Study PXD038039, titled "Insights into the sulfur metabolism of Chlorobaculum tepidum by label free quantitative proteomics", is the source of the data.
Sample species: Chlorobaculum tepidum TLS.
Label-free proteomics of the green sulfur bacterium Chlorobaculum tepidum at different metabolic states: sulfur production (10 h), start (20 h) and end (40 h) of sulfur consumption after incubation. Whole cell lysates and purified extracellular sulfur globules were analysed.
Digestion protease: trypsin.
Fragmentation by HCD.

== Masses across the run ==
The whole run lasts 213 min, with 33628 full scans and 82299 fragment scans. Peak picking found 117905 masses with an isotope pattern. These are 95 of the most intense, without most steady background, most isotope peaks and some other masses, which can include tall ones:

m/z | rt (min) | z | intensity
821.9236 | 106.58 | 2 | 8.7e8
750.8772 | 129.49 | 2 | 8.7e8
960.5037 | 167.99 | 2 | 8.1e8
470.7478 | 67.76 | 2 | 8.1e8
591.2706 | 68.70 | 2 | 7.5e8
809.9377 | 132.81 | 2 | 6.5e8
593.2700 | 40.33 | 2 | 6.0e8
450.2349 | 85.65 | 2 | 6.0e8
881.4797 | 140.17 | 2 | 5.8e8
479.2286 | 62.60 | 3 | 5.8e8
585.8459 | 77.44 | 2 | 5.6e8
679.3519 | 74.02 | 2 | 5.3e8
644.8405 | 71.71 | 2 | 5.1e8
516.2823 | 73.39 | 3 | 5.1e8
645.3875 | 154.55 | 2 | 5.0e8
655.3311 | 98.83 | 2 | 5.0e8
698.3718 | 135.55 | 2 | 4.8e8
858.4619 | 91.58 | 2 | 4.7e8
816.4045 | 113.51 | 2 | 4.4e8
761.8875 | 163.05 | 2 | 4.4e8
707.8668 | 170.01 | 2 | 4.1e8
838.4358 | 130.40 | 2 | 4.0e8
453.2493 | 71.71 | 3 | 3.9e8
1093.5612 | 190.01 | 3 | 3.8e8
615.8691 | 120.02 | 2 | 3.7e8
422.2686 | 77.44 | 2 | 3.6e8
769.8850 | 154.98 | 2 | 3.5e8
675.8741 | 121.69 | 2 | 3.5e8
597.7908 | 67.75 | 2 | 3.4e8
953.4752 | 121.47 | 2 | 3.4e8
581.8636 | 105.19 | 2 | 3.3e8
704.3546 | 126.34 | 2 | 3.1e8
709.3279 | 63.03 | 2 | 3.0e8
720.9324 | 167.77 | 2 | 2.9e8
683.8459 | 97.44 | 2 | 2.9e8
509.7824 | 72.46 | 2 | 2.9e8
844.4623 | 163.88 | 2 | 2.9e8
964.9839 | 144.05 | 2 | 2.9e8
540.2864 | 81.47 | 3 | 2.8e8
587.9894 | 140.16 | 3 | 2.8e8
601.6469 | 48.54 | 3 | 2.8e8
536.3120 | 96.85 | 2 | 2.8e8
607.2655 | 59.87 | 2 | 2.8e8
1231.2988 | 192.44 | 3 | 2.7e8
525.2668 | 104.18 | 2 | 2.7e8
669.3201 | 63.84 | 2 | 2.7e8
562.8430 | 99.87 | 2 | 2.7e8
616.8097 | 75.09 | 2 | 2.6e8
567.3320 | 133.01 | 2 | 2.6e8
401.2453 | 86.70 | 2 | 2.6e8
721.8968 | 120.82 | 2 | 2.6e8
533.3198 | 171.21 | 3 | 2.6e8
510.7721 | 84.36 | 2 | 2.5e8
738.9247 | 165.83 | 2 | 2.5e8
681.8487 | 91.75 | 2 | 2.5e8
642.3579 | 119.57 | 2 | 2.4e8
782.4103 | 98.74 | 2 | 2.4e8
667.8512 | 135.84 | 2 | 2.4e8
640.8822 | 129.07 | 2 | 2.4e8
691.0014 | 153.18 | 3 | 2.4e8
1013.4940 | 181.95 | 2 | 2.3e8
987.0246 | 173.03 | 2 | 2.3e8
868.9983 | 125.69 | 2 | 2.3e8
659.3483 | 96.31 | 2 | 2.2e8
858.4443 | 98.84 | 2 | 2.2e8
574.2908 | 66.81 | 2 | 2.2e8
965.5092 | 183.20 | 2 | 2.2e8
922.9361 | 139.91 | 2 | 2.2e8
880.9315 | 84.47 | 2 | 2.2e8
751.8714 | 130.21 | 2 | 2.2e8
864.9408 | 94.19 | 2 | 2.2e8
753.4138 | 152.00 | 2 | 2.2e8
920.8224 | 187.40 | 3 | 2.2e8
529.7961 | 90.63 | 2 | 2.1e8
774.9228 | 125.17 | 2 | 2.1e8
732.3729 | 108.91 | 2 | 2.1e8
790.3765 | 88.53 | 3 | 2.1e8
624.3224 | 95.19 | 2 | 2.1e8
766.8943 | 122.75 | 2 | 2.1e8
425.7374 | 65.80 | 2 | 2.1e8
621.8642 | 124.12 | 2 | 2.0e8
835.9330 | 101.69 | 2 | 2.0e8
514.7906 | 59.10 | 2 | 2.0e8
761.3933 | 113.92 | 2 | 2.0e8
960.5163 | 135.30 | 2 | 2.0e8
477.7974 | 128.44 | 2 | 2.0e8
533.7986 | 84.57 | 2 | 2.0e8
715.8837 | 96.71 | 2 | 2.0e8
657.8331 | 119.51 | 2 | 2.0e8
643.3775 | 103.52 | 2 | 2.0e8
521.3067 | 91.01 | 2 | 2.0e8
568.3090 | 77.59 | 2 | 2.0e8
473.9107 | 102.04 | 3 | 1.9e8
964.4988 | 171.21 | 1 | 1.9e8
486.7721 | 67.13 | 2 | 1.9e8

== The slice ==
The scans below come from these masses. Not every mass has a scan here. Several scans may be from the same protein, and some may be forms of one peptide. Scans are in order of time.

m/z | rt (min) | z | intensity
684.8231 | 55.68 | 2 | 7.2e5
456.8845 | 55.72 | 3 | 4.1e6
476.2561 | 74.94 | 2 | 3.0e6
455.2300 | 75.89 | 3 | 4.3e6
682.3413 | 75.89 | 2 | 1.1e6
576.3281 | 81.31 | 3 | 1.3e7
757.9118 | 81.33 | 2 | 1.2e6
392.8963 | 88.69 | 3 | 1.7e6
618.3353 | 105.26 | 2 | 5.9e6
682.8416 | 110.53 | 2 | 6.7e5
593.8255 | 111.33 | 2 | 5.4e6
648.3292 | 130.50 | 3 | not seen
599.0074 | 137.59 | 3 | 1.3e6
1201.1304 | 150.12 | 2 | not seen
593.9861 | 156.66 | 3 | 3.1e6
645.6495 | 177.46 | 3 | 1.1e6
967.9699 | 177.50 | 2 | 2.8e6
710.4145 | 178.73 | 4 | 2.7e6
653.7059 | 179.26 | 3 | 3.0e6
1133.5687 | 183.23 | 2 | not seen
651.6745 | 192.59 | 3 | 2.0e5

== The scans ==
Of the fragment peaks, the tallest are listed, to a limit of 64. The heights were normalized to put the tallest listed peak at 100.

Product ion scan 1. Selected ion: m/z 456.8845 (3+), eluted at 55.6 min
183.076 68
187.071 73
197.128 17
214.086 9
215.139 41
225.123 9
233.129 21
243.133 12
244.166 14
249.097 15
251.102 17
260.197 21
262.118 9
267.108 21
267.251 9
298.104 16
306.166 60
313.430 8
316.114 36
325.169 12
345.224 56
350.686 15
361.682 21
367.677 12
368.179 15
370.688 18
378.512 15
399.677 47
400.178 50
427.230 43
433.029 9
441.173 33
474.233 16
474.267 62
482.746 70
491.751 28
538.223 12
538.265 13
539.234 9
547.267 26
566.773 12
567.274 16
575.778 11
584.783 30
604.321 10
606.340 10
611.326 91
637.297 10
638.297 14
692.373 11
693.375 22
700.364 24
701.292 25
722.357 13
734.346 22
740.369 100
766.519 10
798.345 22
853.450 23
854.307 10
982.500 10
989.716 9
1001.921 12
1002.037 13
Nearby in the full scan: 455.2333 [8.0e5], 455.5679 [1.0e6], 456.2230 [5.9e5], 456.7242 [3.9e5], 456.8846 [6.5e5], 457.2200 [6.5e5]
Ion assignments:
mz,ion
345.224,y3
474.267,y4
611.326,y5
306.166,y5^2+
740.369,y6
370.688,y6^2+
853.450,y7
427.230,y7^2+
982.500,y8
491.751,y8^2+
584.783,y10^2+
722.357,y6-H2O
361.682,y6-H2O^2+
482.746,y8-H2O^2+
547.267,y9-H2O^2+
575.778,y10-H2O^2+
183.076,b2-H2O
187.071,int(GE)
215.139,int(EI-CO)
225.123,int(EI-H2O)
243.133,int(EI)
249.097,int(EH-H2O)
267.108,int(EH)
298.104,int(GEE-H2O)
316.114,int(GEE)
Candidate: EAGEEIEHEGIR
Estimated probability: 0.99
From: tRNA modification GTPase MnmE (mnmE, Q8KAS1)

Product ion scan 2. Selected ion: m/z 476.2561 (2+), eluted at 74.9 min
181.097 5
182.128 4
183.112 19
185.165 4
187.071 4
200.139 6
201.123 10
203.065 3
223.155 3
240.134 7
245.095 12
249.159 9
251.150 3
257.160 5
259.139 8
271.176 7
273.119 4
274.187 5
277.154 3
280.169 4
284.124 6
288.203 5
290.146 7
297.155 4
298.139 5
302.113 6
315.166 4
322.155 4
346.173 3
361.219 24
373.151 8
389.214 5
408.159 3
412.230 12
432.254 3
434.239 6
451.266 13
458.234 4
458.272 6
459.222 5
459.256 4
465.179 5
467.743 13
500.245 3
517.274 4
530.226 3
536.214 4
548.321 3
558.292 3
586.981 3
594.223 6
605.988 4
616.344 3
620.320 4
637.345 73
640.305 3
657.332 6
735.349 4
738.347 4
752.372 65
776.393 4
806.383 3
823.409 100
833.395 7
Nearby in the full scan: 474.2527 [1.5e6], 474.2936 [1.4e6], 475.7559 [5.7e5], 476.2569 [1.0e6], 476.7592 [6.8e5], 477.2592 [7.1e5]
Ion assignments:
mz,ion
288.203,y2
451.266,y3
637.345,y4
752.372,y5
823.409,y6
200.139,b2
315.166,b3
271.176,y2-NH3
434.239,y3-NH3
620.320,y4-NH3
735.349,y5-NH3
806.383,y6-NH3
182.128,b2-H2O
183.112,b2-NH3
297.155,b3-H2O
298.139,b3-NH3
467.743,prec-NH3^2+
187.071,int(AD)
249.159,int(YI-CO)
277.154,int(YI)
302.113,int(DW)
373.151,int(ADW)
465.179,int(DWY)
536.214,int(ADWY)
Candidate: KADWYIR
Estimated probability: 0.99
From: Internalin-related protein (CT0836, Q8KE54)

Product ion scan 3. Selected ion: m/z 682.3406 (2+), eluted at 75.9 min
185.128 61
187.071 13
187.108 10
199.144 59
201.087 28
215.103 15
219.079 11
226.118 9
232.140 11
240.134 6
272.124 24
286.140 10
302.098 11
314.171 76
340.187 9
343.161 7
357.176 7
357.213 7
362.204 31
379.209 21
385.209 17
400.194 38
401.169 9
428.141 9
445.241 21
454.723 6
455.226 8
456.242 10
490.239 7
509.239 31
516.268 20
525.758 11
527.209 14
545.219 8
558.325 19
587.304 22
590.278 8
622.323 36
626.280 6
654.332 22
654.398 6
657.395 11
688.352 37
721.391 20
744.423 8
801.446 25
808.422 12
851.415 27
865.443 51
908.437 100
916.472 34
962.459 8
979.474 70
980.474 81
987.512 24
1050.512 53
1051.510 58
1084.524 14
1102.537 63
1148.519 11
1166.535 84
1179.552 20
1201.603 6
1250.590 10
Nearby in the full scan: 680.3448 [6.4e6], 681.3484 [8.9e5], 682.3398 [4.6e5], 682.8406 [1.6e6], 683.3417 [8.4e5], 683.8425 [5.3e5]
Ion assignments:
mz,ion
232.140,y2
379.209,y3
516.268,y4
587.304,y5
688.352,y6
851.415,y7
908.437,y8
454.723,y8^2+
979.474,y9
490.239,y9^2+
1050.512,y10
525.758,y10^2+
1179.552,y11
590.278,y11^2+
1250.590,y12
185.128,b2
314.171,b3
385.209,b4
456.242,b5
357.213,a4
272.124,int(AEA)
343.161,int(AEAA)
Candidate: LAEAAGYTAHFGR
Estimated probability: 0.99
From: tRNA modification GTPase MnmE (mnmE, Q8KAS1)
Likely interfering peptide: VVDADGSVLM(ox)SQK (2+, m/z 682.84): b2 199.144, y3 362.204, y4 509.239, y5 622.323, y6 721.391, y7 808.422, y8 865.443, y9 980.474, y10 1051.510, y11 1166.535

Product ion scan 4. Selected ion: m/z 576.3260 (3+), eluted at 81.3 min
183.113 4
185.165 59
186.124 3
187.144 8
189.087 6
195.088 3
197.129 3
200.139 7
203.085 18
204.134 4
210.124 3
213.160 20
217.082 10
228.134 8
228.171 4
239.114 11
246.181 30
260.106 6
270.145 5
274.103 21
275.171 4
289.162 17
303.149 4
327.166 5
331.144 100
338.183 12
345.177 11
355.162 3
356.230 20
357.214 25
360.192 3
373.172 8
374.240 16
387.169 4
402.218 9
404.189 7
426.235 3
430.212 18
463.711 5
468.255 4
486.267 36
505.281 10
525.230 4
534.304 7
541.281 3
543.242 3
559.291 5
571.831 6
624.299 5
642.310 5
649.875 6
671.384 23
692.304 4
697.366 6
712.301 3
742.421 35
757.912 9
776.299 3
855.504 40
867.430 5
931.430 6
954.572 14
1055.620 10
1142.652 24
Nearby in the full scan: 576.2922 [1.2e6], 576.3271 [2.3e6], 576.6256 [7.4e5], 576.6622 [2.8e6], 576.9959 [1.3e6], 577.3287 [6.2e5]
Ion assignments:
mz,ion
204.134,y2
275.171,y3
486.267,y5
671.384,y7
742.421,y8
855.504,y9
954.572,y10
1055.620,y11
1142.652,y12
571.831,y12^2+
649.875,y14^2+
757.912,y16^2+
213.160,b2
186.124,y2-H2O
185.165,a2
274.103,int(SEG)
345.177,int(GVST)
373.172,int(VSEG)
Candidate: IVSEGVSTVIAGKPNAGK
Estimated probability: 0.99
From: tRNA modification GTPase MnmE (mnmE, Q8KAS1)
Likely interfering peptide: THVPVYVTENM(ox)VGHK (3+, m/z 576.29): b2 239.114, b3 338.183, b5 534.304, b6 697.366, y8 931.430

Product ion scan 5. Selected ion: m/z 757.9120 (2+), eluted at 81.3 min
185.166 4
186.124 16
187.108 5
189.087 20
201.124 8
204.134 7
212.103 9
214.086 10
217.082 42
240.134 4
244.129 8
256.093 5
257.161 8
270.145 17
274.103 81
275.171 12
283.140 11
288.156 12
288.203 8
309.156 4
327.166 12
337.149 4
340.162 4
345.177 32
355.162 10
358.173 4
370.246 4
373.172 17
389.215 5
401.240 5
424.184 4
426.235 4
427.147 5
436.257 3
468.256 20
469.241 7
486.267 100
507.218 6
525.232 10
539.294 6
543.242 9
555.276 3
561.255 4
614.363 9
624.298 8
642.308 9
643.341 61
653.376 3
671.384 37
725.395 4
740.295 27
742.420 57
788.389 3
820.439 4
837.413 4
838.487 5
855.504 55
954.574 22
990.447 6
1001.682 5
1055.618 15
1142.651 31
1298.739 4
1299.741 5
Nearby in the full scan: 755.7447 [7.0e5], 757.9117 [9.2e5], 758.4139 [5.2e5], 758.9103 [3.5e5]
Against scan 4, the neutral mass is about 212.15 Da lighter. The two peak together, so the shorter may have broken off the longer in the ion source. Shared peaks include scan 4's y3, y5, y7, y8, y9, y10, y11 and y12.
Ion assignments:
mz,ion
204.134,y2
275.171,y3
389.215,y4
486.267,y5
614.363,y6
671.384,y7
742.420,y8
855.504,y9
954.574,y10
1055.618,y11
1142.651,y12
1298.739,y14
217.082,b2
274.103,b3
373.172,b4
561.255,b6
186.124,y2-H2O
187.108,y2-NH3
257.161,y3-H2O
469.241,y5-NH3
725.395,y8-NH3
838.487,y9-NH3
256.093,b3-H2O
355.162,b4-H2O
543.242,b6-H2O
642.308,b7-H2O
189.087,a2
345.177,a4
201.124,int(TV)
212.103,int(PN)
244.129,int(GVS)
270.145,int(VST-H2O)
283.140,int(PNA)
288.156,int(VST)
340.162,int(PNAG)
370.246,int(IAGK)
401.240,int(STVI)
1299.741,y14 iso1
Candidate: SEGVSTVIAGKPNAGK
Estimated probability: 0.99
From: tRNA modification GTPase MnmE (mnmE, Q8KAS1)

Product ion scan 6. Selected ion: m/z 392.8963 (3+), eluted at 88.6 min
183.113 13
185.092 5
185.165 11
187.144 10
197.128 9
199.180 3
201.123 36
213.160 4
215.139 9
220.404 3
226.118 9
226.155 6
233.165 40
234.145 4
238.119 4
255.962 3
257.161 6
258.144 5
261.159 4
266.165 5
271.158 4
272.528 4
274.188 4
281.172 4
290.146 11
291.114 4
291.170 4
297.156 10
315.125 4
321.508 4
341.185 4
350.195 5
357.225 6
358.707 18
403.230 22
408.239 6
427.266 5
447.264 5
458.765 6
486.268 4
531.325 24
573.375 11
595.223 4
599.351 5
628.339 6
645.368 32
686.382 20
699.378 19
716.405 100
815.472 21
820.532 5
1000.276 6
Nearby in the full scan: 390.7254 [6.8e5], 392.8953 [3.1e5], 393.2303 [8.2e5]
Ion assignments:
mz,ion
290.146,y2
403.230,y3
531.325,y4
266.165,y4^2+
645.368,y5
716.405,y6
358.707,y6^2+
815.472,y7
408.239,y7^2+
458.765,y8^2+
261.159,b2
257.161,y4-H2O^2+
699.378,y6-NH3
350.195,y6-NH3^2+
628.339,b6-H2O
233.165,a2
183.113,int(TV-H2O)
187.144,int(LT-CO)
197.128,int(LT-H2O)
201.123,int(TV)
215.139,int(LT)
427.266,int(ANKL)
Candidate: FLTVANKLDR
Estimated probability: 0.99
From: tRNA modification GTPase MnmE (mnmE, Q8KAS1)

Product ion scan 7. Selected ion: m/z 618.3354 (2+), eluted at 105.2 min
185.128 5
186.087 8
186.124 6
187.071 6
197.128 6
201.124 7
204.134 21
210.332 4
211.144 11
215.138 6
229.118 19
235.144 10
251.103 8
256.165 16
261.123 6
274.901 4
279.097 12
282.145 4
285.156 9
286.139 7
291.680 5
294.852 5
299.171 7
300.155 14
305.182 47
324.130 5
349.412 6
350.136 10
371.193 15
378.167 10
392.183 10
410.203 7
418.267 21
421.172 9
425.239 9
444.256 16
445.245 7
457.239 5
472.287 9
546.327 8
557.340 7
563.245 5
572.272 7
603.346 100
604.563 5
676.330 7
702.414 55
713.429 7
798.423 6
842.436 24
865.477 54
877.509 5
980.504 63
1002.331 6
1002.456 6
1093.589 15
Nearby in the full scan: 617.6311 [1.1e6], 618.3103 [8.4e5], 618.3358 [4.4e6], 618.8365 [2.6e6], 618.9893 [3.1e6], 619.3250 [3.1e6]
Ion assignments:
mz,ion
204.134,y2
305.182,y3
418.267,y4
546.327,y5
603.346,y6
702.414,y7
865.477,y8
980.504,y9
1093.589,y10
256.165,b3
371.193,b4
186.124,y2-H2O
185.128,int(AL)
186.087,int(GQ)
197.128,int(IT-H2O)
201.124,int(LD-CO)
215.138,int(IT)
229.118,int(LD)
251.103,int(DY-CO)
279.097,int(DY)
285.156,int(VGQ)
299.171,int(GQI)
300.155,int(ALD)
378.167,int(DYV)
392.183,int(LDY)
Candidate: AALDYVGQITGK
Estimated probability: 0.99
From: tRNA modification GTPase MnmE (mnmE, Q8KAS1)

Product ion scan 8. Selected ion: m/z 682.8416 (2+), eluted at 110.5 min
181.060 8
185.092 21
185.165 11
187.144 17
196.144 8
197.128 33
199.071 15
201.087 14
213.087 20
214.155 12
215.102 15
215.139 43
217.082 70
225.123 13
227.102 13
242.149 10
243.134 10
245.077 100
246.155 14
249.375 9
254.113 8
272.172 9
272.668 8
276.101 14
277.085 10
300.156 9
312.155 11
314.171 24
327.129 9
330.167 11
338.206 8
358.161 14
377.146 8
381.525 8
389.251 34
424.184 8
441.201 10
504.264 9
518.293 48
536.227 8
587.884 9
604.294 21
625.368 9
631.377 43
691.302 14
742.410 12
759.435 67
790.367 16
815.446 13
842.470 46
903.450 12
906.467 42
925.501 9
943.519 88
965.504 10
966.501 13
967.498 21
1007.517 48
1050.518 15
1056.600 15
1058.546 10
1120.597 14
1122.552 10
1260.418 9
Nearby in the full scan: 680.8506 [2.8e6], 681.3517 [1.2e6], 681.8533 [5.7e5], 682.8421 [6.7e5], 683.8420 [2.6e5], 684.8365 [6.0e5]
Ion assignments:
mz,ion
389.251,y3
518.293,y4
631.377,y5
759.435,y6
906.467,y7
1007.517,y8
504.264,y8^2+
1120.597,y9
245.077,b2
358.161,b3
742.410,y6-NH3
842.470,y7-CH4SO
943.519,y8-CH4SO
1056.600,y9-CH4SO
441.201,b4-H2O
217.082,a2
330.167,a3
187.144,int(LT-CO)
197.128,int(LT-H2O)
214.155,int(QI-CO)
215.139,int(LT)
225.123,int(EL-H2O)
242.149,int(QI)
243.134,int(EL)
276.101,int(M(ox)Q)
377.146,int(TM(ox)Q)
Candidate: DELTM(ox)QIETLR
Estimated probability: 0.99
From: tRNA modification GTPase MnmE (mnmE, Q8KAS1)

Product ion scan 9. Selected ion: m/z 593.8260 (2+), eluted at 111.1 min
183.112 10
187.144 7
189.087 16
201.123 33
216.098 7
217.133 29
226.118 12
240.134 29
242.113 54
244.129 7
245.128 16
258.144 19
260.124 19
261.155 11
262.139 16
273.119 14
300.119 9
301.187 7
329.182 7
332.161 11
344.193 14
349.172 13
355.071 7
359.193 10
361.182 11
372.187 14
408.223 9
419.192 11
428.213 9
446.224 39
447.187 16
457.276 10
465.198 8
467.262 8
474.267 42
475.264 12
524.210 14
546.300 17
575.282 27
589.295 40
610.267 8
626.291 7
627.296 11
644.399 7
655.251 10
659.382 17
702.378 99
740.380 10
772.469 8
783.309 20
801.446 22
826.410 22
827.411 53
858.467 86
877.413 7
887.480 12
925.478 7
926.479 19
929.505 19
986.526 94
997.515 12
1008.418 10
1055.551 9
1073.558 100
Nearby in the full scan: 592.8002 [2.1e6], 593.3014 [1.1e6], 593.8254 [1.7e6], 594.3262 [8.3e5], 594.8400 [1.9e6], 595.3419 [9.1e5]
Ion assignments:
mz,ion
361.182,y3
474.267,y4
589.295,y5
702.378,y6
801.446,y7
858.467,y8
929.505,y9
986.526,y10
1073.558,y11
201.123,b2
258.144,b3
329.182,b4
273.119,y2-NH3
1055.551,y11-H2O
183.112,b2-H2O
240.134,b3-H2O
467.262,b6-H2O
301.187,a4
216.098,int(SGA)
Candidate: ISGAGVLDLADR
Estimated probability: 0.99
From: tRNA modification GTPase MnmE (mnmE, Q8KAS1)

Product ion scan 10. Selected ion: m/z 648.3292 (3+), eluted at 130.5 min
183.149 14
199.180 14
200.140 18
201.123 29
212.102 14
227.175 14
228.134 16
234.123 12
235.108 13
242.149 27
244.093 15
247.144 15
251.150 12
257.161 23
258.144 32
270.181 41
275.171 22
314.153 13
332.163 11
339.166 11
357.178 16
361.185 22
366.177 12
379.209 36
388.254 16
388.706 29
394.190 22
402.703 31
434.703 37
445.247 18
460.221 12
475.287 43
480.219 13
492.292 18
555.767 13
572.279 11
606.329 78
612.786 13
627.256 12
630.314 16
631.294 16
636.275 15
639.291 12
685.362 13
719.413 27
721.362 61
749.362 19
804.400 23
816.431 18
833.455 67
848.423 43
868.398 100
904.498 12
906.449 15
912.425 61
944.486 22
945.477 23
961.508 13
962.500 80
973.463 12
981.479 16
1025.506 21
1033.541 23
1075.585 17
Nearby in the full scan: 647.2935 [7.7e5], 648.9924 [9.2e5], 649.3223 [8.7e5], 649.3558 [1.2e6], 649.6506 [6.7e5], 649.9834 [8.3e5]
Ion assignments: none
Candidate: unassigned

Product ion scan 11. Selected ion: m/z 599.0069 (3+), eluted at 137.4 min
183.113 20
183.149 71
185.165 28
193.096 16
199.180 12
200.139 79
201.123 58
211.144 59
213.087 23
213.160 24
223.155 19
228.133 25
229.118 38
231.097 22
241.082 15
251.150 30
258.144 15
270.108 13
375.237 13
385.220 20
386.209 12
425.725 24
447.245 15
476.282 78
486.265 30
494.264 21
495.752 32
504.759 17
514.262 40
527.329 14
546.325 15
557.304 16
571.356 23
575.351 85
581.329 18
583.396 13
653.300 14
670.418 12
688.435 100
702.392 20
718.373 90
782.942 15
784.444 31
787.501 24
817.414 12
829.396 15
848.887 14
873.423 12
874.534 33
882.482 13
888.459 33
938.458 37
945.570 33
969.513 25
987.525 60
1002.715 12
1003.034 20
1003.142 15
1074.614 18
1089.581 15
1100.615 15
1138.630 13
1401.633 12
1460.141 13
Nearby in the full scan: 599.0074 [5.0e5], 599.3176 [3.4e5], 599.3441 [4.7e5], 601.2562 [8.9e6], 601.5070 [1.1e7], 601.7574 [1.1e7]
Ion assignments:
mz,ion
375.237,y3
476.282,y4
575.351,y5
688.435,y6
787.501,y7
874.534,y8
945.570,y9
1074.614,y10
784.444,y14^2+
228.133,b2
425.725,b7^2+
504.759,b9^2+
670.418,y6-H2O
495.752,b9-H2O^2+
200.139,a2
258.144,int(ASV)
Candidate: NLDKLHEASVLVTSLR
Estimated probability: 0.99
From: tRNA modification GTPase MnmE (mnmE, Q8KAS1)

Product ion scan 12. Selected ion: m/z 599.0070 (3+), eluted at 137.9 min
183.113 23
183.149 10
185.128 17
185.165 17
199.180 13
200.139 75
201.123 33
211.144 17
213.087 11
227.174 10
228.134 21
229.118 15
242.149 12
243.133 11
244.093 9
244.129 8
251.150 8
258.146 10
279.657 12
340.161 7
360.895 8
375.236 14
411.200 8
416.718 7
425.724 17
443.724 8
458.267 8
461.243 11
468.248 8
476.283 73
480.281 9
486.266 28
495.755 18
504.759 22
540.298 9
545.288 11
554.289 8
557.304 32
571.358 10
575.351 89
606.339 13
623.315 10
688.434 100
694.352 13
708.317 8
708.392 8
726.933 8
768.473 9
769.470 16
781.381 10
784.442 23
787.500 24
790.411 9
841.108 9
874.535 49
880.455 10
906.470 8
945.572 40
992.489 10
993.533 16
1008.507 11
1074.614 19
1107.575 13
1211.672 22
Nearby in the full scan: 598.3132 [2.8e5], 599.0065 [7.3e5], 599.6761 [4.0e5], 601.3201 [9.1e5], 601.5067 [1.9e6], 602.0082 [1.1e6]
The same precursor as scan 11. The peaks in common include that scan's y4, y5, y6, y7, y8, y9, y10 and y14^2+.
Ion assignments:
mz,ion
375.236,y3
476.283,y4
575.351,y5
688.434,y6
787.500,y7
874.535,y8
945.572,y9
1074.614,y10
1211.672,y11
606.339,y11^2+
726.933,y13^2+
784.442,y14^2+
228.134,b2
425.724,b7^2+
461.243,b8^2+
1008.507,b9
504.759,b9^2+
1107.575,b10
554.289,b10^2+
458.267,y4-H2O
416.718,b7-H2O^2+
495.755,b9-H2O^2+
545.288,b10-H2O^2+
200.139,a2
183.113,int(VT-H2O)
201.123,int(VT)
229.118,int(LD)
244.129,int(DK)
251.150,int(LH)
258.146,int(ASV)
Candidate: NLDKLHEASVLVTSLR
Estimated probability: 0.99
From: tRNA modification GTPase MnmE (mnmE, Q8KAS1)

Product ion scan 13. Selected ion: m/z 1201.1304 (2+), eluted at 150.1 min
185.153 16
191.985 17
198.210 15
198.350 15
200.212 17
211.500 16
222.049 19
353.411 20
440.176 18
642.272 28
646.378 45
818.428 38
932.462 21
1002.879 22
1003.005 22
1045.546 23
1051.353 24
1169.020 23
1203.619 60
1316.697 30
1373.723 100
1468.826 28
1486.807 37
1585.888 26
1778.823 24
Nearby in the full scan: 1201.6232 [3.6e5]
Ion assignments:
mz,ion
646.378,y6
818.428,y8
932.462,y9
1045.546,y10
1203.619,y12
1316.697,y13
1373.723,y14
1486.807,y15
1585.888,y16
1468.826,y15-H2O
Candidate: AIADGTGTEVIGISALNGDGIDTLK
Estimated probability: 0.90
From: tRNA modification GTPase MnmE (mnmE, Q8KAS1)

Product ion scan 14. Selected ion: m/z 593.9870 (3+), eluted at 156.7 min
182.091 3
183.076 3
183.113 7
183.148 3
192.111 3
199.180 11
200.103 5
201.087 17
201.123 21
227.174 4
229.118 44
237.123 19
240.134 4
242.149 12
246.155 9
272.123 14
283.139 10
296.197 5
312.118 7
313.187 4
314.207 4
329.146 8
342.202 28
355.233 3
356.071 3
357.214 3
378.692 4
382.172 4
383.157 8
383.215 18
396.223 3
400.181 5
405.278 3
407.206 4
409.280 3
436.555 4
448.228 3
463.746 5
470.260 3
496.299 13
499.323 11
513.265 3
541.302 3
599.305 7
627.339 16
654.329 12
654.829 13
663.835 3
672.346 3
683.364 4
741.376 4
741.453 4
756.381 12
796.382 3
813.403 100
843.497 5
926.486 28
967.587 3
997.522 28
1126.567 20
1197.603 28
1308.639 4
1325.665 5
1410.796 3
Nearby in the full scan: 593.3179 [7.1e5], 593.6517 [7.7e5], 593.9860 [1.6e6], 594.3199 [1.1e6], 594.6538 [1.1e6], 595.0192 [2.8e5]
Ion assignments:
mz,ion
246.155,y2
383.215,y3
192.111,y3^2+
496.299,y4
627.339,y5
756.381,y6
378.692,y6^2+
813.403,y7
407.206,y7^2+
926.486,y8
463.746,y8^2+
997.522,y9
1126.567,y10
1197.603,y11
599.305,y11^2+
1325.665,y12
229.118,b2
342.202,b3
796.382,y7-NH3
1308.639,y12-NH3
654.329,y12-H2O^2+
201.123,a2
314.207,a3
183.076,int(AE-H2O)
199.180,int(LL-CO)
200.103,int(QA)
201.087,int(AE)
227.174,int(LL)
242.149,int(LQ)
272.123,int(AEA)
313.187,int(LQA)
329.146,int(QAE)
355.233,int(LLQ)
400.181,int(QAEA)
470.260,int(DLLQ)
654.829,y12-H2O^2+ iso1
Candidate: IDLLQAEAIGEMIHAR
Estimated probability: 0.99
From: tRNA modification GTPase MnmE (mnmE, Q8KAS1)

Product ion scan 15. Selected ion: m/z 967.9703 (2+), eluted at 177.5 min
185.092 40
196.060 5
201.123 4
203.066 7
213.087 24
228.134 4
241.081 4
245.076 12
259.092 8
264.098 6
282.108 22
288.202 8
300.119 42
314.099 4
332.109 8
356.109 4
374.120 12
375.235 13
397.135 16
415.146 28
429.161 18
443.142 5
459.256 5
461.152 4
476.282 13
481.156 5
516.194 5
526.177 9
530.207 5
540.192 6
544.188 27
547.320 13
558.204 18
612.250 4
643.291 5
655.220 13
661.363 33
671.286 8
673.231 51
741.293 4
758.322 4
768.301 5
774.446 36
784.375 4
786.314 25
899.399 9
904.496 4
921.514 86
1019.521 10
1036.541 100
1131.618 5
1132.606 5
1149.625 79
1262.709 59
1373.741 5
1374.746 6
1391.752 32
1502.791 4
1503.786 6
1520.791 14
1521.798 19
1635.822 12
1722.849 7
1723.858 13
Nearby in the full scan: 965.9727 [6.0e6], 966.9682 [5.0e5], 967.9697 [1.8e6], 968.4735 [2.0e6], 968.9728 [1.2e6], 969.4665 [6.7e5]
Ion assignments:
mz,ion
288.202,y2
375.235,y3
476.282,y4
547.320,y5
661.363,y6
774.446,y7
921.514,y8
1036.541,y9
1149.625,y10
1262.709,y11
1391.752,y12
1520.791,y13
1635.822,y14
1722.849,y15
213.087,b2
300.119,b3
415.146,b4
544.188,b5
673.231,b6
786.314,b7
899.399,b8
459.256,y4-NH3
904.496,y8-NH3
1019.521,y9-NH3
1131.618,y10-H2O
1132.606,y10-NH3
1373.741,y12-H2O
1502.791,y13-H2O
282.108,b3-H2O
397.135,b4-H2O
526.177,b5-H2O
655.220,b6-H2O
768.301,b7-H2O
185.092,a2
516.194,a5
758.322,a7
201.123,int(SL)
203.066,int(SD)
228.134,int(LN)
241.081,int(EE-H2O)
245.076,int(DE)
259.092,int(EE)
314.099,int(SDE-H2O)
332.109,int(SDE)
356.109,int(DEE-H2O)
374.120,int(DEE)
429.161,int(PSDE)
461.152,int(SDEE)
558.204,int(PSDEE)
671.286,int(PSDEEL)
1374.746,y12-H2O iso1
1503.786,y13-H2O iso1
1521.798,y13 iso1
1723.858,y15 iso1
Candidate: DPSDEELLDFLNATSLR
Estimated probability: 0.99
From: Internalin-related protein (CT0836, Q8KE54)

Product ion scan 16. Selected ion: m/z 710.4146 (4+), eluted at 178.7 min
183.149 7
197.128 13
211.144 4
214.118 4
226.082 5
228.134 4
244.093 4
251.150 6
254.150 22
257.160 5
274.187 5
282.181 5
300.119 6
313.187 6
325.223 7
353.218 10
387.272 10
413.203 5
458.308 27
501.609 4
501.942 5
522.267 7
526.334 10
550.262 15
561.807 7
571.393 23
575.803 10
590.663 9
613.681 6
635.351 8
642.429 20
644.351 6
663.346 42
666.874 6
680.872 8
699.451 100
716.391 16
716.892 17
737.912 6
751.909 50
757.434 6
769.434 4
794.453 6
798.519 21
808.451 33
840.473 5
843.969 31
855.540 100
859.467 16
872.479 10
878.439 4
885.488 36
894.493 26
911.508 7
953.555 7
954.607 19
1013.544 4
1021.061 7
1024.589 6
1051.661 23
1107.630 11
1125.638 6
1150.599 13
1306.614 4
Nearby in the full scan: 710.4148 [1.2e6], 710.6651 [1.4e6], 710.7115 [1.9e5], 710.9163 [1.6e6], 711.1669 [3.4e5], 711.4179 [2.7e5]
Ion assignments:
mz,ion
274.187,y2
387.272,y3
458.308,y4
571.393,y5
642.429,y6
699.451,y7
798.519,y8
855.540,y9
954.607,y10
1051.661,y11
526.334,y11^2+
300.119,b3
413.203,b4
550.262,b5
663.346,b6
859.467,b8
1013.544,b10
1150.599,b11
575.803,b11^2+
680.872,b13^2+
716.391,b14^2+
751.909,b15^2+
501.609,b15^3+
808.451,b16^2+
843.969,b17^2+
894.493,b18^2+
1021.061,b21^2+
794.453,b25^3+
257.160,y2-NH3
885.488,b18-H2O^2+
522.267,a5
635.351,a6
183.149,int(LP-CO)
197.128,int(PV)
211.144,int(LP)
214.118,int(GVG)
228.134,int(VGA)
251.150,int(LH)
254.150,int(VPG)
282.181,int(PIA)
313.187,int(VGVG)
353.218,int(PIAA)
501.942,b15^3+ iso1
716.892,b14^2+ iso1
Candidate: PSDLHLPVPGHPIAAIATPVGVGALAIVR
Estimated probability: 0.99
From: tRNA modification GTPase MnmE (mnmE, Q8KAS1)

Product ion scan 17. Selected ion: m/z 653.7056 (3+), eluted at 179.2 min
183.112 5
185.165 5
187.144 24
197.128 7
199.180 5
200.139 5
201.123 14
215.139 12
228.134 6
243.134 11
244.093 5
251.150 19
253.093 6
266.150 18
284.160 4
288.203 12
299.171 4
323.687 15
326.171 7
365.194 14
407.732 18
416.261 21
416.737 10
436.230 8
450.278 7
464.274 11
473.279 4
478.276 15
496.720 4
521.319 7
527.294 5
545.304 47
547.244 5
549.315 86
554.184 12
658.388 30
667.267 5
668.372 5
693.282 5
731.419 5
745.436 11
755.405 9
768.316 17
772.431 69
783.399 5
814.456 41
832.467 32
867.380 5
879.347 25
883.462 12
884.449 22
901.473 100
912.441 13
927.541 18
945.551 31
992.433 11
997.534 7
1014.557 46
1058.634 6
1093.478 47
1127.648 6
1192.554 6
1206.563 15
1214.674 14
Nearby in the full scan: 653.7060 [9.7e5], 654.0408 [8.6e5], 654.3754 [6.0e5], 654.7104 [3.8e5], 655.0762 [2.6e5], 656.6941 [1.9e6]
Ion assignments:
mz,ion
288.203,y2
416.261,y3
545.304,y4
658.388,y5
772.431,y6
901.473,y7
1014.557,y8
1127.648,y9
1214.674,y10
251.150,b2
365.194,b3
478.276,b4
549.315,b5
323.687,b6^2+
745.436,b7
832.467,b8
416.737,b8^2+
945.551,b9
473.279,b9^2+
1058.634,b10
527.294,y4-H2O
755.405,y6-NH3
883.462,y7-H2O
884.449,y7-NH3
997.534,y8-NH3
814.456,b8-H2O
407.732,b8-H2O^2+
927.541,b9-H2O
464.274,b9-H2O^2+
521.319,a5
183.112,int(SL-H2O)
197.128,int(PV)
200.139,int(NL-CO)
201.123,int(SL)
215.139,int(LE-CO)
228.134,int(NL)
243.134,int(LE)
244.093,int(EN)
266.150,int(PVS-H2O)
284.160,int(PVS)
299.171,int(NLA)
436.230,int(HNLA)
Candidate: IHNLAPVSLLENLEQLR
Estimated probability: 0.99
From: Internalin-related protein (CT0836, Q8KE54)

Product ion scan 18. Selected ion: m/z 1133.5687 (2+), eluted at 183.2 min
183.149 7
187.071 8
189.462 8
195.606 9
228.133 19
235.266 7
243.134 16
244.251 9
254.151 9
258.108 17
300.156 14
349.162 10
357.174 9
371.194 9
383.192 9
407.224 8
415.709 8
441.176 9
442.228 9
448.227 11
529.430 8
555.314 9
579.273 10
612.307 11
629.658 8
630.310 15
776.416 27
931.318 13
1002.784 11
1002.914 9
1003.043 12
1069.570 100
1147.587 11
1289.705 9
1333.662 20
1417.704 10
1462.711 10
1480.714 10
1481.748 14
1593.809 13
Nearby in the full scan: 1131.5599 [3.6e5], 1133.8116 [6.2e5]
Ion assignments: none
Candidate: no reliable match

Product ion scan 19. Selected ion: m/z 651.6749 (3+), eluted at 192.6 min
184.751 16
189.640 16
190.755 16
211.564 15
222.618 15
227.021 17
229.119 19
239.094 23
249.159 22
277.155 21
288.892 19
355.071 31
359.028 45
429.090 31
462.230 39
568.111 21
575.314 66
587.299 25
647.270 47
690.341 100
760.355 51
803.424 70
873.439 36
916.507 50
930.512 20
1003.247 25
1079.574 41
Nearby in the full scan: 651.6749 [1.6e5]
Ion assignments:
mz,ion
462.230,y4
575.314,y5
690.341,y6
803.424,y7
916.507,y8
1079.574,y9
647.270,b6
760.355,b7
873.439,b8
229.119,int(DL)
249.159,int(LY-CO)
277.155,int(LY)
Candidate: M(ox)AEADLILYLLDLGTER isolated at M+1
Estimated probability: 0.99
From: tRNA modification GTPase MnmE (mnmE, Q8KAS1)

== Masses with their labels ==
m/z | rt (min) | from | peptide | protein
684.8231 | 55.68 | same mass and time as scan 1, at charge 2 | EAGEEIEHEGIR | mnmE
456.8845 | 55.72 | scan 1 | EAGEEIEHEGIR | mnmE
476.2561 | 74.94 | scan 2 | KADWYIR | Internalin-related protein (Q8KE54)
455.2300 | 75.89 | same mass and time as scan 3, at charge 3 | LAEAAGYTAHFGR | mnmE
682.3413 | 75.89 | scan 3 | LAEAAGYTAHFGR | mnmE
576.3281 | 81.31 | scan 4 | IVSEGVSTVIAGKPNAGK | mnmE
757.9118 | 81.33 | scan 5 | SEGVSTVIAGKPNAGK | mnmE
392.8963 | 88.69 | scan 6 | FLTVANKLDR | mnmE
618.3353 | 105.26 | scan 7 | AALDYVGQITGK | mnmE
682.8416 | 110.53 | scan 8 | DELTM(ox)QIETLR | mnmE
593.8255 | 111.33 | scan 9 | ISGAGVLDLADR | mnmE
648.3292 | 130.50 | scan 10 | no label | -
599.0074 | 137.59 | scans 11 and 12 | NLDKLHEASVLVTSLR | mnmE
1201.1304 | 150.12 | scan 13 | AIADGTGTEVIGISALNGDGIDTLK | mnmE
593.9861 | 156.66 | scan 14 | IDLLQAEAIGEMIHAR | mnmE
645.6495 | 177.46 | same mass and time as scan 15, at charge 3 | DPSDEELLDFLNATSLR | Internalin-related protein (Q8KE54)
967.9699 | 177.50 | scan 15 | DPSDEELLDFLNATSLR | Internalin-related protein (Q8KE54)
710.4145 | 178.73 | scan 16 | PSDLHLPVPGHPIAAIATPVGVGALAIVR | mnmE
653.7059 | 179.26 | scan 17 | IHNLAPVSLLENLEQLR | Internalin-related protein (Q8KE54)
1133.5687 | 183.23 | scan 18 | no label | -
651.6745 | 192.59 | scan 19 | M(ox)AEADLILYLLDLGTER isolated at M+1 | mnmE

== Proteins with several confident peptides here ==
- Scans 1, 3, 4, 5, 6, 7, 8, 9, 11, 12, 13, 14, 16 and 19: 13 peptides of tRNA modification GTPase MnmE (mnmE, Q8KAS1). These scans cover residues 3-43, 54-66, 135-150, 201-211, 226-243, 290-301, 307-323, 343-352, 362-386, 395-410 and 444-455 of its 473 residues.
- Scans 2, 15 and 17: 3 peptides of Internalin-related protein (CT0836, Q8KE54). These scans cover residues 53-59, 137-153 and 159-175 of its 402 residues.